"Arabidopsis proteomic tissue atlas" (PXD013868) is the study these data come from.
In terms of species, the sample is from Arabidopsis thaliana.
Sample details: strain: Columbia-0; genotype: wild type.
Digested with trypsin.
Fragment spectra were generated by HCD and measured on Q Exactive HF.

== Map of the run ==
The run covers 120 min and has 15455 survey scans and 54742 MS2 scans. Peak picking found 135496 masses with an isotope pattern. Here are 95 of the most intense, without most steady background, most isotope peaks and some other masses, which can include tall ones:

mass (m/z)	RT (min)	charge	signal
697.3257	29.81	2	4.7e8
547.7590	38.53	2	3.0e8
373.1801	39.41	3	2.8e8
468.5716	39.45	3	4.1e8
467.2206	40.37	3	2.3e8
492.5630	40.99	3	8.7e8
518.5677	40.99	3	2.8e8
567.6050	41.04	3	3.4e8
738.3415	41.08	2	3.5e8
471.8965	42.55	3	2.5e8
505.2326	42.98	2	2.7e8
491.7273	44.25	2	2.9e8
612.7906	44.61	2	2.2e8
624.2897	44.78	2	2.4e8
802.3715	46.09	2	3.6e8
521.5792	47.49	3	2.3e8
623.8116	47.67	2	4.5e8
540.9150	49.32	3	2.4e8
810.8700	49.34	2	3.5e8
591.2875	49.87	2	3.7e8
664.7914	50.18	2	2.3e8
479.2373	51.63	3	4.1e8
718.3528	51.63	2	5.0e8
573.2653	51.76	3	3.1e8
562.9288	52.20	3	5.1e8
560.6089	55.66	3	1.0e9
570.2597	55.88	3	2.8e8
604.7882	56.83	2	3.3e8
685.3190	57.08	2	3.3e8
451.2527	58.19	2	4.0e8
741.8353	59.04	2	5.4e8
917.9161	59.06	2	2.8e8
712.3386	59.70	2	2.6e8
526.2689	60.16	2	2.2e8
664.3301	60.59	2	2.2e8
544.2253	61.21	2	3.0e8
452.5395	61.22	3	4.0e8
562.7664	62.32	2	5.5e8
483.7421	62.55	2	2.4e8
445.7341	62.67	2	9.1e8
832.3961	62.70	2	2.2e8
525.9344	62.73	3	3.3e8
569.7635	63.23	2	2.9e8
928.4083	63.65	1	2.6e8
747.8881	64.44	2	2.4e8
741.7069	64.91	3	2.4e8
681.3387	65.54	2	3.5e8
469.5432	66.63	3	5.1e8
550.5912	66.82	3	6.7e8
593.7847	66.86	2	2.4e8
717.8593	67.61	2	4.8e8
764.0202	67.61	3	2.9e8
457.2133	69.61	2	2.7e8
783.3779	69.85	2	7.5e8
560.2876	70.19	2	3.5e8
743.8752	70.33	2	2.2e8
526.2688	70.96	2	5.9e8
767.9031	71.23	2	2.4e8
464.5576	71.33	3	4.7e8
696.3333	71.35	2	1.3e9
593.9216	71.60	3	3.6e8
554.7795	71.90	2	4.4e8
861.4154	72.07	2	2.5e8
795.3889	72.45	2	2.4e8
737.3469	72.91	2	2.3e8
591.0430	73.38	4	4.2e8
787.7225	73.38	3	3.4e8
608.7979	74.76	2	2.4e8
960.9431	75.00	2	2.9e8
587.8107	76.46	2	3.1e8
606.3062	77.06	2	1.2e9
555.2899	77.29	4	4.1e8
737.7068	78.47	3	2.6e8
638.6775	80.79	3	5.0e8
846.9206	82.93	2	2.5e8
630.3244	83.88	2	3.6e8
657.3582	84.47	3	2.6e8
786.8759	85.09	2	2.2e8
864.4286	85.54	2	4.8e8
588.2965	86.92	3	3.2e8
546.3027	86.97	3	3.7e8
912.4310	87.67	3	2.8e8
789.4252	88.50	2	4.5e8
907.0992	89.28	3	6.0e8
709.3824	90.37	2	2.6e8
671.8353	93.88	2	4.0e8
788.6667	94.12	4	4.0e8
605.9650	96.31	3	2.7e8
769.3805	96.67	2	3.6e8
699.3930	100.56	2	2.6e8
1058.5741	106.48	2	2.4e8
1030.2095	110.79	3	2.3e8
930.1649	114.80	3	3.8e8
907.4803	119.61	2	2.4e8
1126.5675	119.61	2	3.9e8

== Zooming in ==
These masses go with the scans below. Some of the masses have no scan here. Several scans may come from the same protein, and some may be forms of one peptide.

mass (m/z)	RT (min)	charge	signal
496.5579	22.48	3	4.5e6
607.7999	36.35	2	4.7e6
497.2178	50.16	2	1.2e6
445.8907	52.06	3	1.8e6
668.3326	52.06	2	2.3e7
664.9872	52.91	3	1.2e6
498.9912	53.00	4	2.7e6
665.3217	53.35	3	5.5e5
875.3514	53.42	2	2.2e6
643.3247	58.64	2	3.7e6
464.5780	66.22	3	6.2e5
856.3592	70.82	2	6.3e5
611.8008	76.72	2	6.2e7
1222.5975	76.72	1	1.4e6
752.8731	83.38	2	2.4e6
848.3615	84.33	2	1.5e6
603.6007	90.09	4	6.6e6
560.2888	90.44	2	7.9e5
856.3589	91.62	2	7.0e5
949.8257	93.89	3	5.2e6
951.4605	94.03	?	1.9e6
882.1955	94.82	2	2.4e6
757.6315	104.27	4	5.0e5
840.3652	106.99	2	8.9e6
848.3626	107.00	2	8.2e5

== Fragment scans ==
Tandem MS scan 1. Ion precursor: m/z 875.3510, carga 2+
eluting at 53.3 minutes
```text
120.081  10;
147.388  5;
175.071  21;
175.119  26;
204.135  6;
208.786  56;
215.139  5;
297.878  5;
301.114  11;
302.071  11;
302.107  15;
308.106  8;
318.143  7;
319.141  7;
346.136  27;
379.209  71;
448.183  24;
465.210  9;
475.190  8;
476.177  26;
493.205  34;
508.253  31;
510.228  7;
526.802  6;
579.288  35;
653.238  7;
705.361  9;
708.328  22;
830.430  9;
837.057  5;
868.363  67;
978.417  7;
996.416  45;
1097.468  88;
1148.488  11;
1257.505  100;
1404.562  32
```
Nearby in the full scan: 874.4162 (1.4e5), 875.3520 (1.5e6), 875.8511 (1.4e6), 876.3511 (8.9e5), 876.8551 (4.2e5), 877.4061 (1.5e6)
Assignments: 175.12 -> y1, 379.21 -> y3, 508.25 -> y4, 579.29 -> y5, 708.33 -> y6, 868.36 -> y7, 996.42 -> y8, 1097.47 -> y9, 1257.51 -> y10, 1404.56 -> y11, 175.07 -> b2, 346.14 -> b4, 493.21 -> b5, 653.24 -> b6, 978.42 -> y8-H2O, 475.19 -> b5-H2O, 476.18 -> b5-NH3, 318.14 -> a4, 465.21 -> a5, 308.11 -> FC[Carbamidomethyl] internal, 319.14 -> GNF internal, 120.08 -> imm. F
Best hit: SSGNFC[Carbamidomethyl]TQC[Carbamidomethyl]EAEGFR
How sure: 0.99
Not ruled out: none in contention
Source protein: Puromycin-sensitive aminopeptidase (MPA1, Q8H0S9)

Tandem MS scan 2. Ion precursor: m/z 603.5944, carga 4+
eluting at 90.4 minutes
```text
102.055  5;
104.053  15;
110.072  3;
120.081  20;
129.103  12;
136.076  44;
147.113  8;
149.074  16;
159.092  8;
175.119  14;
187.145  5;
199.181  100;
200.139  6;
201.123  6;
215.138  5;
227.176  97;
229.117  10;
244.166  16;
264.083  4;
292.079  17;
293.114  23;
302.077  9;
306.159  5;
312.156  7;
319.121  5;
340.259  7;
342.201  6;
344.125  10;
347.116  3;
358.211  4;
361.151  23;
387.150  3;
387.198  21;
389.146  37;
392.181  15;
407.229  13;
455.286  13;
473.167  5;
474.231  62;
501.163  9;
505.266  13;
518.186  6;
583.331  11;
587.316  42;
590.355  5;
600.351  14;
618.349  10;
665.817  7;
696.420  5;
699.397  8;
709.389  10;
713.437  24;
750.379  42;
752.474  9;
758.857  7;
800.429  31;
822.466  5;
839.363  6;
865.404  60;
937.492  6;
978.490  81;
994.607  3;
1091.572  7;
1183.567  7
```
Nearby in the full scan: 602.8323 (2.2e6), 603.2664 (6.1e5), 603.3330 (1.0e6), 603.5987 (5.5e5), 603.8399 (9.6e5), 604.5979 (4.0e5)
Assignments: 147.11 -> y1, 244.17 -> y2, 358.21 -> y3, 752.47 -> y7, 994.61 -> y9, 699.40 -> y12++, 800.43 -> y14++, 600.35 -> b5, 713.44 -> b6, 709.39 -> b12++, 129.10 -> y1-H2O, 583.33 -> b5-NH3, 696.42 -> b6-NH3, 104.05 -> imm. M, 120.08 -> imm. F
Best hit: KLMLNLVSDFQQNKPLALNPK
How sure: 0.90
Not ruled out: none in contention
Source protein: Puromycin-sensitive aminopeptidase (MPA1, Q8H0S9)
Probable co-eluting peptide: LLLDYLSPDR (2+, m/z 602.83): 175.12 -> y1, 227.18 -> b2, 340.26 -> b3, 387.20 -> y3, 455.29 -> b4, 474.23 -> y4, 587.32 -> y5, 618.35 -> b5, 750.38 -> y6, 865.40 -> y7, 978.49 -> y8, 1091.57 -> y9

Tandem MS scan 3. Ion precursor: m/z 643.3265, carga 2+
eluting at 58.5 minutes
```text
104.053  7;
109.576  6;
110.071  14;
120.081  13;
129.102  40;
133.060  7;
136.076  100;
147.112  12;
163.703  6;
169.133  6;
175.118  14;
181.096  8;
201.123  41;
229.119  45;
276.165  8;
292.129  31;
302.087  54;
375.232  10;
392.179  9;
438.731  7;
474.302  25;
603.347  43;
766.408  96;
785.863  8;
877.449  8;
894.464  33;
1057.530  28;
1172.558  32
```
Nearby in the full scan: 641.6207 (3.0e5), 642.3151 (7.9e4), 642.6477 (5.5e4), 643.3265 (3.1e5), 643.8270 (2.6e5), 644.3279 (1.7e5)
Assignments: 175.12 -> y1, 276.17 -> y2, 375.23 -> y3, 474.30 -> y4, 603.35 -> y5, 766.41 -> y6, 894.46 -> y7, 1057.53 -> y8, 1172.56 -> y9, 229.12 -> b2, 392.18 -> b3, 877.45 -> y7-NH3, 438.73 -> y7-H2O++, 201.12 -> a2, 292.13 -> YQ internal, 136.08 -> imm. Y
Best hit: IDYQYEVVTR
How sure: 0.99
Not ruled out: none in contention
Source protein: Protein DA1-related 6 (DAR6, Q9FJX8)

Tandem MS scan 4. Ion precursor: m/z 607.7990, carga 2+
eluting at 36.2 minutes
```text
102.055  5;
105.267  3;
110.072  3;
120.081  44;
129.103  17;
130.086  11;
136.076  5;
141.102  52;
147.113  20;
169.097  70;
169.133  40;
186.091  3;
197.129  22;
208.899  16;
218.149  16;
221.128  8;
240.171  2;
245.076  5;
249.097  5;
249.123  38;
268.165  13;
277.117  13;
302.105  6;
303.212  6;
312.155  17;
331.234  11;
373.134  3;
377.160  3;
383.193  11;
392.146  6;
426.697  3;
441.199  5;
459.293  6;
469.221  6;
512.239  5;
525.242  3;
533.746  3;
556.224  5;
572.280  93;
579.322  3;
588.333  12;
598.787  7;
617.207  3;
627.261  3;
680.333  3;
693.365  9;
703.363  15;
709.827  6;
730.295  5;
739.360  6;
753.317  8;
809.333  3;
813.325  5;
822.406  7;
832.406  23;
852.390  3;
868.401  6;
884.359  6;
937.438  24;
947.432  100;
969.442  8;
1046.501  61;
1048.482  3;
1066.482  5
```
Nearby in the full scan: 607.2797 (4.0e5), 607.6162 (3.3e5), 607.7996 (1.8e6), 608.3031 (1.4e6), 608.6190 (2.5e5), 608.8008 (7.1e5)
Assignments: 147.11 -> y1, 218.15 -> y2, 331.23 -> y3, 459.29 -> y4, 588.33 -> y5, 703.36 -> y6, 832.41 -> y7, 947.43 -> y8, 1046.50 -> y9, 572.28 -> y10++, 169.10 -> b2, 268.17 -> b3, 383.19 -> b4, 512.24 -> b5, 627.26 -> b6, 884.36 -> b8, 129.10 -> y1-H2O, 130.09 -> y1-NH3, 141.10 -> a2, 240.17 -> a3, 169.13 -> PV-CO internal, 197.13 -> PV internal, 245.08 -> DE internal, 312.16 -> PVD internal, 373.13 -> DEQ internal, 441.20 -> PVDE internal, 556.22 -> PVDED internal, 102.06 -> imm. E
Best hit: APVDEDEQLAK
How sure: 0.99
Not ruled out: none in contention
Source protein: Protein DA1-related 6 (DAR6, Q9FJX8)
Probable co-eluting peptide: KGHDGEEVTETQDFTK (3+, m/z 607.61): 739.36 -> y6, 753.32 -> b7, 852.39 -> b8, 868.40 -> y7

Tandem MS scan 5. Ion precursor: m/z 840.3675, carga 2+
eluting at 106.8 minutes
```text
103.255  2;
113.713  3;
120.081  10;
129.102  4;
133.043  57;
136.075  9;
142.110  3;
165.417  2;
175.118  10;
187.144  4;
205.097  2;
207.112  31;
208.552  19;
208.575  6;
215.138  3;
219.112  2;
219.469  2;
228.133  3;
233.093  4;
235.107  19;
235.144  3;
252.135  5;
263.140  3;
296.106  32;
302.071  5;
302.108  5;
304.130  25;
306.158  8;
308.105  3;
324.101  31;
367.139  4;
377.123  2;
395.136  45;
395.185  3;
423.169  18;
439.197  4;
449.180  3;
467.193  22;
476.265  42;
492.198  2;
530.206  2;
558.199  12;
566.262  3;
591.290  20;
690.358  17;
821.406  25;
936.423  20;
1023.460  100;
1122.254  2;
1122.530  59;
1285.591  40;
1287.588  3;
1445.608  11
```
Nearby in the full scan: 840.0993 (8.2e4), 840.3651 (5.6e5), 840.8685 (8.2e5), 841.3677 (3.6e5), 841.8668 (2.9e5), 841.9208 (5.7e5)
Assignments: 175.12 -> y1, 306.16 -> y2, 476.27 -> y4, 591.29 -> y5, 690.36 -> y6, 821.41 -> y7, 936.42 -> y8, 1023.46 -> y9, 1122.53 -> y10, 1285.59 -> y11, 1445.61 -> y12, 235.11 -> b2, 395.14 -> b3, 558.20 -> b4, 377.12 -> b3-H2O, 207.11 -> a2, 367.14 -> a3, 530.21 -> a4, 235.14 -> YV-CO internal, 263.14 -> YV internal, 296.11 -> C[Carbamidomethyl]Y-CO internal, 308.11 -> FC[Carbamidomethyl] internal, 324.10 -> C[Carbamidomethyl]Y internal, 423.17 -> C[Carbamidomethyl]YV internal, 120.08 -> imm. F, 133.04 -> imm. C(cam), 136.08 -> imm. Y
Best hit: SFC[Carbamidomethyl]YVSDMVDGLMR
How sure: 0.99
Not ruled out: none in contention
Source protein: UDP-glucuronic acid decarboxylase 5 (UXS5, Q9SN95)

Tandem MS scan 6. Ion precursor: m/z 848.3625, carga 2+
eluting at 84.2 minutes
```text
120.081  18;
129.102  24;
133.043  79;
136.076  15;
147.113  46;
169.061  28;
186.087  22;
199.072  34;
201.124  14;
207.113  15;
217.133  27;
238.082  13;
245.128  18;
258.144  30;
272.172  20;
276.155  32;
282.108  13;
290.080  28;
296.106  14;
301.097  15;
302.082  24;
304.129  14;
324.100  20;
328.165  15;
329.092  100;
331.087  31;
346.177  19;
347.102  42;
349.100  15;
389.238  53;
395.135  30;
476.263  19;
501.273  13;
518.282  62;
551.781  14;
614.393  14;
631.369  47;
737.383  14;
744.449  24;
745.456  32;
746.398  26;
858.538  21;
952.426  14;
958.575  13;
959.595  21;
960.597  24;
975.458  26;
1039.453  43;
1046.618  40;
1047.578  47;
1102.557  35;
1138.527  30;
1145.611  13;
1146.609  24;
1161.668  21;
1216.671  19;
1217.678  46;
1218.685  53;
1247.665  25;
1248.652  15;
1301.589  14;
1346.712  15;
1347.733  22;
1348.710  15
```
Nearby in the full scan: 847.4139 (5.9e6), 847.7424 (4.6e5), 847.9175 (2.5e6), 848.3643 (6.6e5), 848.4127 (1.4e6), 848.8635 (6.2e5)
Against scan 5, this peptide measures about 15.99 Da heavier. Recurring here: that scan's b3 and y4. Moved by the same mass: scan 5's y8 to 952.43, y9 to 1039.45, y10 to 1138.53, y11 to 1301.59.
Assignments: 476.26 -> y4, 952.43 -> y8, 1039.45 -> y9, 1138.53 -> y10, 1301.59 -> y11, 395.14 -> b3, 975.46 -> y9-CH4SO, 207.11 -> a2, 120.08 -> imm. F, 133.04 -> imm. C(cam), 136.08 -> imm. Y
Best hit: SFC[Carbamidomethyl]YVSDM[Oxidation]VDGLMR
How sure: 0.90
Not ruled out: none in contention
Source protein: UDP-glucuronic acid decarboxylase 5 (UXS5, Q9SN95)

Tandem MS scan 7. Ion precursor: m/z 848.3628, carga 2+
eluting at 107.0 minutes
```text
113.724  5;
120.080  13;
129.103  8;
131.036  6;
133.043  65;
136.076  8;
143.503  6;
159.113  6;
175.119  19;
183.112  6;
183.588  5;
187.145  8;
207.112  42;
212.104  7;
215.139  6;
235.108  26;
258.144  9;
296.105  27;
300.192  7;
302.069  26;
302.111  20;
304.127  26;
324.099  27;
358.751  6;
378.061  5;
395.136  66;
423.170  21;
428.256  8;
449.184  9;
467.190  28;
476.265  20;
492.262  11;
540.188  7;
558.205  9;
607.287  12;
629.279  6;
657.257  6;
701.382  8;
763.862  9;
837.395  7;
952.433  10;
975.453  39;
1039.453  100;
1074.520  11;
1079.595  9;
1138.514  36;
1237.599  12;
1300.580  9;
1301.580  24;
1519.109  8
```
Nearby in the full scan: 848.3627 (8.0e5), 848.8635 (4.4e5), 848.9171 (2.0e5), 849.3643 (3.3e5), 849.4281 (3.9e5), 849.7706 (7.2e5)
Same precursor as scan 6, but 23 min later. A modification may sit on another residue here, which would move the fragments between the two sites. Shared peaks include that scan's b3, y8, y9, y10 and y11.
Assignments: 175.12 -> y1, 492.26 -> y4, 607.29 -> y5, 837.40 -> y7, 952.43 -> y8, 1039.45 -> y9, 1138.51 -> y10, 1301.58 -> y11, 235.11 -> b2, 395.14 -> b3, 558.21 -> b4, 657.26 -> b5, 975.45 -> y9-CH4SO, 1074.52 -> y10-CH4SO, 540.19 -> b4-H2O, 207.11 -> a2, 629.28 -> a5, 296.11 -> C[Carbamidomethyl]Y-CO internal, 324.10 -> C[Carbamidomethyl]Y internal, 423.17 -> C[Carbamidomethyl]YV internal, 120.08 -> imm. F, 133.04 -> imm. C(cam), 136.08 -> imm. Y
Best hit: SFC[Carbamidomethyl]YVSDMVDGLM[Oxidation]R
How sure: 0.70
Not ruled out: SFC[Carbamidomethyl]YVSDM[Oxidation]VDGLMR (0.25)
The site of the modification is ambiguous.
Source protein: UDP-glucuronic acid decarboxylase 5 (UXS5, Q9SN95)

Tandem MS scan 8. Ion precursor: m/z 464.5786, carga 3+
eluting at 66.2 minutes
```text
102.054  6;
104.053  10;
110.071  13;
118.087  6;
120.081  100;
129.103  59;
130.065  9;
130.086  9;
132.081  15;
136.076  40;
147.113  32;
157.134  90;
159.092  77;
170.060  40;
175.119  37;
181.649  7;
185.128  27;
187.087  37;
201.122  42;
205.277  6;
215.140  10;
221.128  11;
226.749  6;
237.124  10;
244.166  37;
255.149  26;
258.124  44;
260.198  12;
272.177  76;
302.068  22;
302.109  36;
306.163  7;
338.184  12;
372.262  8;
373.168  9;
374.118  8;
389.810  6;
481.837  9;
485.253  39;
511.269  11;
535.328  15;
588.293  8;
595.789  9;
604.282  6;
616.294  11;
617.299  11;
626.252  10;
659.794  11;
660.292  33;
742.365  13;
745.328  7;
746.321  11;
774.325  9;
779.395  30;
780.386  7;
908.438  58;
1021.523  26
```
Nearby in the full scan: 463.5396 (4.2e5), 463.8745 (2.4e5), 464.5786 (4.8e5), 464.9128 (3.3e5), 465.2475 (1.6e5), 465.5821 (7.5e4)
Assignments: 147.11 -> y1, 244.17 -> y2, 372.26 -> y3, 535.33 -> y4, 779.40 -> y6, 908.44 -> y7, 1021.52 -> y8, 511.27 -> y8++, 185.13 -> b2, 129.10 -> y1-H2O, 130.09 -> y1-NH3, 595.79 -> y9-NH3++, 157.13 -> a2, 374.12 -> EDE internal, 102.05 -> imm. E, 136.08 -> imm. Y, 159.09 -> imm. W
Best hit: LAWIEDEYKPK
How sure: 0.99
Not ruled out: none in contention
Source protein: Protein EDS1 (EDS1, Q9SU72)

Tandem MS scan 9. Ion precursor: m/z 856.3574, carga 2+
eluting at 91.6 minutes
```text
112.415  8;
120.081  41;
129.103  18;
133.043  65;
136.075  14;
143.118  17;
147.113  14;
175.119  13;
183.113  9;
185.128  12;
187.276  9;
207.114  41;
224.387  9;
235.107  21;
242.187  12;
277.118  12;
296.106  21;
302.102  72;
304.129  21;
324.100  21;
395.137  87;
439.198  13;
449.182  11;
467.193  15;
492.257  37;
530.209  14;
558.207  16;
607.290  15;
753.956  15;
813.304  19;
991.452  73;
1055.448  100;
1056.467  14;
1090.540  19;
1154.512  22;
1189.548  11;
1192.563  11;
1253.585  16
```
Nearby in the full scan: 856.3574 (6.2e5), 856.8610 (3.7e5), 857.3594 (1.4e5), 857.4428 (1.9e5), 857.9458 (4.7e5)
Compared with scan 6, this peptide measures about 15.99 Da heavier. Recurring here: that scan's b3. Moved by the same mass: scan 6's y4 to 492.26, y9 to 1055.45, y10 to 1154.51.
Assignments: 175.12 -> y1, 492.26 -> y4, 607.29 -> y5, 1055.45 -> y9, 1154.51 -> y10, 235.11 -> b2, 395.14 -> b3, 558.21 -> b4, 991.45 -> y9-CH4SO, 1253.59 -> y11-CH4SO, 207.11 -> a2, 296.11 -> C[Carbamidomethyl]Y-CO internal, 324.10 -> C[Carbamidomethyl]Y internal, 120.08 -> imm. F, 133.04 -> imm. C(cam), 136.08 -> imm. Y
Best hit: SFC[Carbamidomethyl]YVSDM[Oxidation]VDGLM[Oxidation]R
How sure: 0.99
Not ruled out: none in contention
Source protein: UDP-glucuronic acid decarboxylase 5 (UXS5, Q9SN95)

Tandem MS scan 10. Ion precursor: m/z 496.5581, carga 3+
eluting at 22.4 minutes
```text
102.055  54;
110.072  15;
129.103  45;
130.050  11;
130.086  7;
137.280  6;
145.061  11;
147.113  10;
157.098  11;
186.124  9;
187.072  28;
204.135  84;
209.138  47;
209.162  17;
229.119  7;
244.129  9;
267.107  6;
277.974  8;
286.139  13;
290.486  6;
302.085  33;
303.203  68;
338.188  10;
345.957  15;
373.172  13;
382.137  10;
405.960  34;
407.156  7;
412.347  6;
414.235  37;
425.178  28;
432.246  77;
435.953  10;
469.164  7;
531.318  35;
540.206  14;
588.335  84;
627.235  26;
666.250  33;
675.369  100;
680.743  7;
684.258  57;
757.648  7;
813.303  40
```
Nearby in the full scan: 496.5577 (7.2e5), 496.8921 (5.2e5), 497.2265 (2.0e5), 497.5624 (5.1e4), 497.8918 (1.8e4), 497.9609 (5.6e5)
Assignments: none
Best hit: unassigned

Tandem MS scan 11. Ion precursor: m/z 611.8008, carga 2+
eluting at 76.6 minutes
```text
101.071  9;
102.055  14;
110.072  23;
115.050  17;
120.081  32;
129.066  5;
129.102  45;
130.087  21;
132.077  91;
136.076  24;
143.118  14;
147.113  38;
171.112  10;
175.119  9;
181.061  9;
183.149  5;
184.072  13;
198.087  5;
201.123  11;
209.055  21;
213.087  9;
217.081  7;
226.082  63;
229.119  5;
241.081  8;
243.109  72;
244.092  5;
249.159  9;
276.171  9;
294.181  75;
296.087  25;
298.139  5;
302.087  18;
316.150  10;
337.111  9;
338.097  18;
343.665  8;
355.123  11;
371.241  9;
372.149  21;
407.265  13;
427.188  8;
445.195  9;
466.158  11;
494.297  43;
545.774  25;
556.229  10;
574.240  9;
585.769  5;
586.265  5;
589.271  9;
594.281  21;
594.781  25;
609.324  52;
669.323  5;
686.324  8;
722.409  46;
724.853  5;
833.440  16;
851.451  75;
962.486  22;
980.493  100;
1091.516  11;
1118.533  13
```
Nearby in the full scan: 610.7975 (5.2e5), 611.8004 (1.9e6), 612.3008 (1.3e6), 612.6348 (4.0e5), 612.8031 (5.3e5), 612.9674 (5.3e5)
Assignments: 147.11 -> y1, 294.18 -> y2, 407.27 -> y3, 494.30 -> y4, 609.32 -> y5, 722.41 -> y6, 851.45 -> y7, 980.49 -> y8, 243.11 -> b2, 372.15 -> b3, 129.10 -> y1-H2O, 130.09 -> y1-NH3, 276.17 -> y2-H2O, 833.44 -> y7-H2O, 962.49 -> y8-H2O, 1091.52 -> y9-NH3, 545.77 -> y9-H2O++, 226.08 -> b2-NH3, 355.12 -> b3-NH3, 201.12 -> SI internal, 229.12 -> LD internal, 298.14 -> LDS-H2O internal, 316.15 -> LDS internal, 445.20 -> ELDS internal, 101.07 -> imm. Q, 102.06 -> imm. E, 120.08 -> imm. F
Best hit: NQEELDSIFK
How sure: 0.99
Not ruled out: none in contention
Source protein: 5-formyltetrahydrofolate cyclo-ligase, mitochondrial (5FCL, Q8L539)

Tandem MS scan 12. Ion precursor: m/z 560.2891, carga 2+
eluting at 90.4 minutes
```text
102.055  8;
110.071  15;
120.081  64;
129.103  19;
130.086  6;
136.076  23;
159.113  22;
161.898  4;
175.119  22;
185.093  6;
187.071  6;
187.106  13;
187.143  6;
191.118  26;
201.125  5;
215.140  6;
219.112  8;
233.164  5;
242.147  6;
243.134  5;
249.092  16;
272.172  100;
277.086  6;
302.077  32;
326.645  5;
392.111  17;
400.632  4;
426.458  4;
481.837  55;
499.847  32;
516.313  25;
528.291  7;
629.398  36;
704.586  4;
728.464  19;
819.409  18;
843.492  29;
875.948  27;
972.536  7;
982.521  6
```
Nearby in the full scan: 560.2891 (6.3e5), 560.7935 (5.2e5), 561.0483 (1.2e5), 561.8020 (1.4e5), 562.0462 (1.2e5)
Assignments: 175.12 -> y1, 516.31 -> y4, 629.40 -> y5, 728.46 -> y6, 843.49 -> y7, 972.54 -> y8, 277.09 -> b2, 392.11 -> b3, 249.09 -> a2, 528.29 -> precursor-CH4SO++, 102.06 -> imm. E
Best hit: M[Oxidation]EDVLEVLR
How sure: 0.99
Not ruled out: none in contention
Source protein: Histidine biosynthesis bifunctional protein hisIE, chloroplastic (HISN2, O82768)

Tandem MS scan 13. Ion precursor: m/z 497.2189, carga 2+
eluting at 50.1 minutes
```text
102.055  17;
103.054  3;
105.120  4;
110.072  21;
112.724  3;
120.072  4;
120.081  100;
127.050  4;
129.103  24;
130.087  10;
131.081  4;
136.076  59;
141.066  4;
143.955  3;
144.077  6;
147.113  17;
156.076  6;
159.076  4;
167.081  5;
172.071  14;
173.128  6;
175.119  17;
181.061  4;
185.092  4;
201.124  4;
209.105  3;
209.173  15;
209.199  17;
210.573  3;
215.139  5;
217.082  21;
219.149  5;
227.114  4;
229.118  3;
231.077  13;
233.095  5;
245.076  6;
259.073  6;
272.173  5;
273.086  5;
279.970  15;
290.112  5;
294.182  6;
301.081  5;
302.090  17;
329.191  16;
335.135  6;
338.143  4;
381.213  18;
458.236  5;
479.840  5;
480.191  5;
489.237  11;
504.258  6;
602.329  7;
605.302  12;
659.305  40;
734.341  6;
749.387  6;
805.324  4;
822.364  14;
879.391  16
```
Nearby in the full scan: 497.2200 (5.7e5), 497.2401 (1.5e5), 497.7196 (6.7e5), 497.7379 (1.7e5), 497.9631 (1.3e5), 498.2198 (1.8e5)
Assignments: 147.11 -> y1, 294.18 -> y2, 381.21 -> y3, 659.31 -> y5, 822.36 -> y6, 879.39 -> y7, 172.07 -> b2, 335.14 -> b3, 129.10 -> y1-H2O, 130.09 -> y1-NH3, 480.19 -> b4-H2O, 144.08 -> a2, 120.08 -> imm. F, 136.08 -> imm. Y
Best hit: NGYYDSFK
How sure: 0.99
Not ruled out: none in contention
Source protein: Protein EDS1 (EDS1, Q9SU72) (or a close relative)

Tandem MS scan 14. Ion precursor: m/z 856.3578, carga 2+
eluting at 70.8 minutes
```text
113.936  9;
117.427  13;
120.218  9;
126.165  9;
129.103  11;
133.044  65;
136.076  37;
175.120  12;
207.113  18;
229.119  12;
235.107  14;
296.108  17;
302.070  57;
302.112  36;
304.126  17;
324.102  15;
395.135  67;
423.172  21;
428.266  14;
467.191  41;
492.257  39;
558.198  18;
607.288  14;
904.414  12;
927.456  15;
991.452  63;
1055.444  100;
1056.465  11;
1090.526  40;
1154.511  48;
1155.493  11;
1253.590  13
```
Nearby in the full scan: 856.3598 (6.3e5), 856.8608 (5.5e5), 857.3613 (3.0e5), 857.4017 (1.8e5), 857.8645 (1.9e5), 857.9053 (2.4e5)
Same precursor as scan 9, but 21 min earlier. Recurring here: scan 9's b2, b3, b4, y1, y4, y5, y9 and y10.
Assignments: 175.12 -> y1, 492.26 -> y4, 607.29 -> y5, 1055.44 -> y9, 1154.51 -> y10, 235.11 -> b2, 395.14 -> b3, 558.20 -> b4, 904.41 -> y8-CH4SO, 991.45 -> y9-CH4SO, 207.11 -> a2, 324.10 -> C[Carbamidomethyl]Y internal, 133.04 -> imm. C(cam), 136.08 -> imm. Y
Best hit: SFC[Carbamidomethyl]YVSDM[Oxidation]VDGLM[Oxidation]R
How sure: 0.99
Not ruled out: none in contention
Source protein: UDP-glucuronic acid decarboxylase 5 (UXS5, Q9SN95)

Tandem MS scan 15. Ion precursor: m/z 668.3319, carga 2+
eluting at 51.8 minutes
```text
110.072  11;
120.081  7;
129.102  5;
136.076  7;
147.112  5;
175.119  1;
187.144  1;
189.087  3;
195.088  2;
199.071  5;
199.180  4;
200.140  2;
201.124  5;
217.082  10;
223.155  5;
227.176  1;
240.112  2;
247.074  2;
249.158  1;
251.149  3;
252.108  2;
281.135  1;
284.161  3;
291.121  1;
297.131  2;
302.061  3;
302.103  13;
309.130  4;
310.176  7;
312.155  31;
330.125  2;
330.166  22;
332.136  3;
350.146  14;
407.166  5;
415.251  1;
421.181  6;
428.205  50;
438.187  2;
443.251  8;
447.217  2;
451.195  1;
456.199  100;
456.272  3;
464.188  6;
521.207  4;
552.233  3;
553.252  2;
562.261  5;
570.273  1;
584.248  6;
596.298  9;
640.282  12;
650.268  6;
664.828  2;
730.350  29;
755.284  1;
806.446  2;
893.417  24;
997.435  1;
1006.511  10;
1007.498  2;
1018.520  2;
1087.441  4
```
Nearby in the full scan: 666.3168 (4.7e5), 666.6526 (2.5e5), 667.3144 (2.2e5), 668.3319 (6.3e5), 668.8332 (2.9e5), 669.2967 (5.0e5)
Assignments: 147.11 -> y1, 310.18 -> y2, 562.26 -> y4, 730.35 -> y6, 893.42 -> y7, 447.22 -> y7++, 1006.51 -> y8, 217.08 -> b2, 330.17 -> b3, 443.25 -> b4, 129.10 -> y1-H2O, 199.07 -> b2-H2O, 312.16 -> b3-H2O, 189.09 -> a2, 421.18 -> PAHD internal, 584.25 -> PAHDY internal, 110.07 -> imm. H, 136.08 -> imm. Y
Best hit: DTLIYPAHDYK
How sure: 0.99
Not ruled out: none in contention
Source protein: Persulfide dioxygenase ETHE1 homolog, mitochondrial (GLY3, Q9C8L4)

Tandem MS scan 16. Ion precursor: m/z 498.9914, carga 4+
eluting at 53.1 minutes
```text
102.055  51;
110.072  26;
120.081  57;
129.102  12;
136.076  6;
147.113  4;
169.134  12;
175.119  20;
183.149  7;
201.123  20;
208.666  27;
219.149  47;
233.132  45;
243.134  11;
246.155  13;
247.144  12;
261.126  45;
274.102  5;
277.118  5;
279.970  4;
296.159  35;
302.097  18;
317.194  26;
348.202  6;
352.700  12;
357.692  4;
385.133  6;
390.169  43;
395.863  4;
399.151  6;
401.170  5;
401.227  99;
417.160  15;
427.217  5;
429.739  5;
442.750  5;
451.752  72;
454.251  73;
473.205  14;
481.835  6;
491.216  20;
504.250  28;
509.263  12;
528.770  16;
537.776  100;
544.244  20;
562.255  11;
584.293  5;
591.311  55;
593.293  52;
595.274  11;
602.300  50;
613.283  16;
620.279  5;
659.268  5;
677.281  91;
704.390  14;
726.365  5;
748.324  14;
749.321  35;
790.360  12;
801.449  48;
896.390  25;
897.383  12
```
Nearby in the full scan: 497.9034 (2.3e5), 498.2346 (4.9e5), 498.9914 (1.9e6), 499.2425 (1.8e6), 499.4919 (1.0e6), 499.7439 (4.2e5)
Assignments: 175.12 -> y1, 246.16 -> y2, 317.19 -> y3, 454.25 -> y4, 591.31 -> y5, 296.16 -> y5++, 704.39 -> y6, 352.70 -> y6++, 801.45 -> y7, 401.23 -> y7++, 451.75 -> y8++, 509.26 -> y9++, 537.78 -> y10++, 602.30 -> y11++, 261.13 -> b2, 390.17 -> b3, 491.22 -> b4, 562.26 -> b5, 677.28 -> b6, 790.36 -> b7, 442.75 -> y8-H2O++, 528.77 -> y10-H2O++, 593.29 -> y11-H2O++, 427.22 -> b4-CH4SO, 473.21 -> b4-H2O, 544.24 -> b5-H2O, 613.28 -> b6-CH4SO, 659.27 -> b6-H2O, 726.37 -> b7-CH4SO, 233.13 -> a2, 243.13 -> IE internal, 274.10 -> GDT internal, 302.10 -> EGD internal, 348.20 -> PLH internal, 417.16 -> ETAD internal, 102.06 -> imm. E, 110.07 -> imm. H
Best hit: M[Oxidation]IETADIEGDTPLHHAAR
How sure: 0.99
Not ruled out: none in contention
Source protein: hypothetical protein (At3g09890, A0A384KNF9)

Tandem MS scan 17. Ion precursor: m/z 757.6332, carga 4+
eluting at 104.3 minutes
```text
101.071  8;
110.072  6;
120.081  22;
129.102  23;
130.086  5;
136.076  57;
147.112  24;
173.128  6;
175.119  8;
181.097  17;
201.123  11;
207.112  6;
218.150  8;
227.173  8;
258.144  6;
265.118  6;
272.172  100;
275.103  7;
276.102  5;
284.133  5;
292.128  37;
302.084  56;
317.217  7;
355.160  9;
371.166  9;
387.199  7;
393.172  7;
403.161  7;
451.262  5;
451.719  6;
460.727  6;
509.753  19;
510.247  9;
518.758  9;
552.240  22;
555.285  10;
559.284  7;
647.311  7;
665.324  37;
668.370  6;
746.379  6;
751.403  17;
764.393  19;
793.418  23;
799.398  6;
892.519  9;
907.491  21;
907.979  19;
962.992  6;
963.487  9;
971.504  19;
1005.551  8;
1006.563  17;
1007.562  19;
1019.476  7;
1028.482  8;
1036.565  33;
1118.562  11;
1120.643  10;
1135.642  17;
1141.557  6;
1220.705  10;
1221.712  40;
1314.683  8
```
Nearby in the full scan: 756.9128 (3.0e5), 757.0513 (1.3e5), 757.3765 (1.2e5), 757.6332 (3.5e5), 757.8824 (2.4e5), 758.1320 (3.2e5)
Assignments: 147.11 -> y1, 1314.68 -> y11, 793.42 -> y14++, 907.49 -> y16++, 971.50 -> y17++, 552.24 -> b5, 665.32 -> b6, 764.39 -> b7, 129.10 -> y1-H2O, 130.09 -> y1-NH3, 962.99 -> y17-NH3++, 647.31 -> b6-H2O, 746.38 -> b7-H2O, 460.73 -> b9-H2O++, 201.12 -> a2, 101.07 -> imm. Q, 110.07 -> imm. H, 120.08 -> imm. F, 136.08 -> imm. Y, 963.49 -> y17-NH3++ isotope
Best hit: EVHDAIVSSM[Oxidation]QDLATVFSSYKDEVLVK with an M+1 precursor
How sure: 0.90
Not ruled out: none in contention
Source protein: At5g13560 (At5g13560, Q8GY46)

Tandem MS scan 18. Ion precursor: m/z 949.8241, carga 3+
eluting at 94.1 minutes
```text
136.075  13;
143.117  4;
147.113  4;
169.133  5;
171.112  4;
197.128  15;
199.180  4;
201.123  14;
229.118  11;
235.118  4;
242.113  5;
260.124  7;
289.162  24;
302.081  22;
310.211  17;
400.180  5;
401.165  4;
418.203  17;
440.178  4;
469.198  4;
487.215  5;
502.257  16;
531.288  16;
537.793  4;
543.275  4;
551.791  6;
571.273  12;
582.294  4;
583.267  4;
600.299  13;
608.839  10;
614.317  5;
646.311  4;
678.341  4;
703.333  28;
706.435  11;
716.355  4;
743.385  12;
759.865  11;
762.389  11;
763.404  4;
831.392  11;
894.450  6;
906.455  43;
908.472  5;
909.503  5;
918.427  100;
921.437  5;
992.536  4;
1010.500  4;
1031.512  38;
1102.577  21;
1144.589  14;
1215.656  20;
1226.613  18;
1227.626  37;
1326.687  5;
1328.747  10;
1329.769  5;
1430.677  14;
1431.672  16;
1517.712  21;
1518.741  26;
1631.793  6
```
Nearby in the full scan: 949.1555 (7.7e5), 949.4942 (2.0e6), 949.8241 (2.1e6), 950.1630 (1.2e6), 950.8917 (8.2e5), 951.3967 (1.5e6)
Assignments: 289.16 -> y3, 418.20 -> y4, 531.29 -> y5, 646.31 -> y6, 703.33 -> y7, 831.39 -> y8, 918.43 -> y9, 1031.51 -> y10, 1144.59 -> y11, 1430.68 -> y14, 1517.71 -> y15, 229.12 -> b2, 401.17 -> b4, 743.39 -> b7, 906.46 -> b8, 502.26 -> b9++, 1102.58 -> b10, 551.79 -> b10++, 1215.66 -> b11, 1328.75 -> b12, 543.28 -> b10-NH3++, 201.12 -> a2, 169.13 -> PV-CO internal, 197.13 -> PV internal, 310.21 -> PVL internal, 400.18 -> N[Deamidated]GNL internal, 136.08 -> imm. Y, 1431.67 -> y14 isotope
Best hit: VEGDKTLYPVLLSN[Deamidated]GNLISQGDIEGGR with an M+2 precursor
How sure: 0.75
Not ruled out: VEGDKTLYPVLLSNGN[Deamidated]LISQGDIEGGR with an M+2 precursor (0.10)
Source protein: Puromycin-sensitive aminopeptidase (MPA1, Q8H0S9)

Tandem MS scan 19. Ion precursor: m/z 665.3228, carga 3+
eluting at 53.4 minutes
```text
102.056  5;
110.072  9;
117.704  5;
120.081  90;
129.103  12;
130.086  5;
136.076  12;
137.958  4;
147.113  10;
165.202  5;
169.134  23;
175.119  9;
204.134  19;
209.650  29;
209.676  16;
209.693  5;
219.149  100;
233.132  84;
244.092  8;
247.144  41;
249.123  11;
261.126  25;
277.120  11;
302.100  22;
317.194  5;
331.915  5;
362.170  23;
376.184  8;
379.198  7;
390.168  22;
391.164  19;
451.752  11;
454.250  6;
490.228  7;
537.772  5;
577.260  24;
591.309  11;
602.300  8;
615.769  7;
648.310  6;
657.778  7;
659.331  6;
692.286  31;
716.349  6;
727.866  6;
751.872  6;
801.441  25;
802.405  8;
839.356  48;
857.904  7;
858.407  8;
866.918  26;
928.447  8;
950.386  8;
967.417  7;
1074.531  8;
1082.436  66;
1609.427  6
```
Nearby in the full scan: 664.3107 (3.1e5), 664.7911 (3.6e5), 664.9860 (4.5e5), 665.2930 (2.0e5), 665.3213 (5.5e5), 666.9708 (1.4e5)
Assignments: 175.12 -> y1, 317.19 -> y3, 454.25 -> y4, 591.31 -> y5, 801.44 -> y7, 451.75 -> y8++, 1074.53 -> y10, 537.77 -> y10++, 602.30 -> y11++, 716.35 -> y13++, 751.87 -> y14++, 802.41 -> y15++, 866.92 -> y16++, 261.13 -> b2, 390.17 -> b3, 857.90 -> y16-H2O++, 858.41 -> y16-NH3++, 233.13 -> a2, 362.17 -> a3, 302.10 -> EGD internal, 102.06 -> imm. E, 110.07 -> imm. H
Best hit: M[Oxidation]IETADIEGDTPLHHAAR with an M+1 precursor
How sure: 0.99
Not ruled out: none in contention
Source protein: hypothetical protein (At3g09890, A0A384KNF9)

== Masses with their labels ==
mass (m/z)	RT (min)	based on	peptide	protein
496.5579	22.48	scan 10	unassigned	-
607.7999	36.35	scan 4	APVDEDEQLAK	DAR6
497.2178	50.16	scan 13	NGYYDSFK	EDS1 (or a close relative)
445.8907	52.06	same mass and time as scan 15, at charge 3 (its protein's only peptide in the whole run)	DTLIYPAHDYK	GLY3 (rests on one peptide)
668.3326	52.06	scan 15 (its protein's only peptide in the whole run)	DTLIYPAHDYK	GLY3 (rests on one peptide)
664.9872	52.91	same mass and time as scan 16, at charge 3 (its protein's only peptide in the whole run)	M[Oxidation]IETADIEGDTPLHHAAR	hypothetical protein (A0A384KNF9) (rests on one peptide)
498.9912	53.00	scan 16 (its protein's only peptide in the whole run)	M[Oxidation]IETADIEGDTPLHHAAR	hypothetical protein (A0A384KNF9) (rests on one peptide)
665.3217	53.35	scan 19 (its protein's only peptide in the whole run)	M[Oxidation]IETADIEGDTPLHHAAR with an M+1 precursor	hypothetical protein (A0A384KNF9) (rests on one peptide)
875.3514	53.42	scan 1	SSGNFC[Carbamidomethyl]TQC[Carbamidomethyl]EAEGFR	MPA1
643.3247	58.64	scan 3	IDYQYEVVTR	DAR6
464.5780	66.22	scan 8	LAWIEDEYKPK	EDS1
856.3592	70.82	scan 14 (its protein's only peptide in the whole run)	SFC[Carbamidomethyl]YVSDM[Oxidation]VDGLM[Oxidation]R	UXS5 (rests on one peptide)
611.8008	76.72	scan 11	NQEELDSIFK	5FCL
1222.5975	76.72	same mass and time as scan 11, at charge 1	NQEELDSIFK	5FCL
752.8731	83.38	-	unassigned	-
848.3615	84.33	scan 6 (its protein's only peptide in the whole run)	SFC[Carbamidomethyl]YVSDM[Oxidation]VDGLMR	UXS5 (rests on one peptide)
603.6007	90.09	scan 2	KLMLNLVSDFQQNKPLALNPK	MPA1
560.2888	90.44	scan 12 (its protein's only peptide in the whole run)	M[Oxidation]EDVLEVLR	HISN2 (rests on one peptide)
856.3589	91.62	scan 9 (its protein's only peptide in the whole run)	SFC[Carbamidomethyl]YVSDM[Oxidation]VDGLM[Oxidation]R	UXS5 (rests on one peptide)
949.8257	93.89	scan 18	VEGDKTLYPVLLSN[Deamidated]GNLISQGDIEGGR with an M+2 precursor (uncertain)	MPA1
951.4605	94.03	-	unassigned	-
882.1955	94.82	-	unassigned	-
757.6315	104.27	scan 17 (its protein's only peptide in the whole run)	EVHDAIVSSM[Oxidation]QDLATVFSSYKDEVLVK with an M+1 precursor	At5g13560 (Q8GY46) (rests on one peptide)
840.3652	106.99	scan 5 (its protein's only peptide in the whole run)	SFC[Carbamidomethyl]YVSDMVDGLMR	UXS5 (rests on one peptide)
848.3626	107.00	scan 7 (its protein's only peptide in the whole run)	SFC[Carbamidomethyl]YVSDMVDGLM[Oxidation]R (site uncertain)	UXS5 (rests on one peptide)

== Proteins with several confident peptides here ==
- Scans 1, 2 and 18: 3 peptides of Puromycin-sensitive aminopeptidase (MPA1, Q8H0S9). These scans cover residues 116-130, 149-175 and 586-606 of its 883 residues.
- Scans 3 and 4: 2 peptides of Protein DA1-related 6 (DAR6, Q9FJX8). These scans cover residues 241-251 and 456-465 of its 644 residues.
- Scans 8 and 13: 2 peptides of Protein EDS1 (EDS1, Q9SU72). These scans cover residues 388-398 and 404-411 of its 623 residues. 1 of the peptides could also come from a close relative.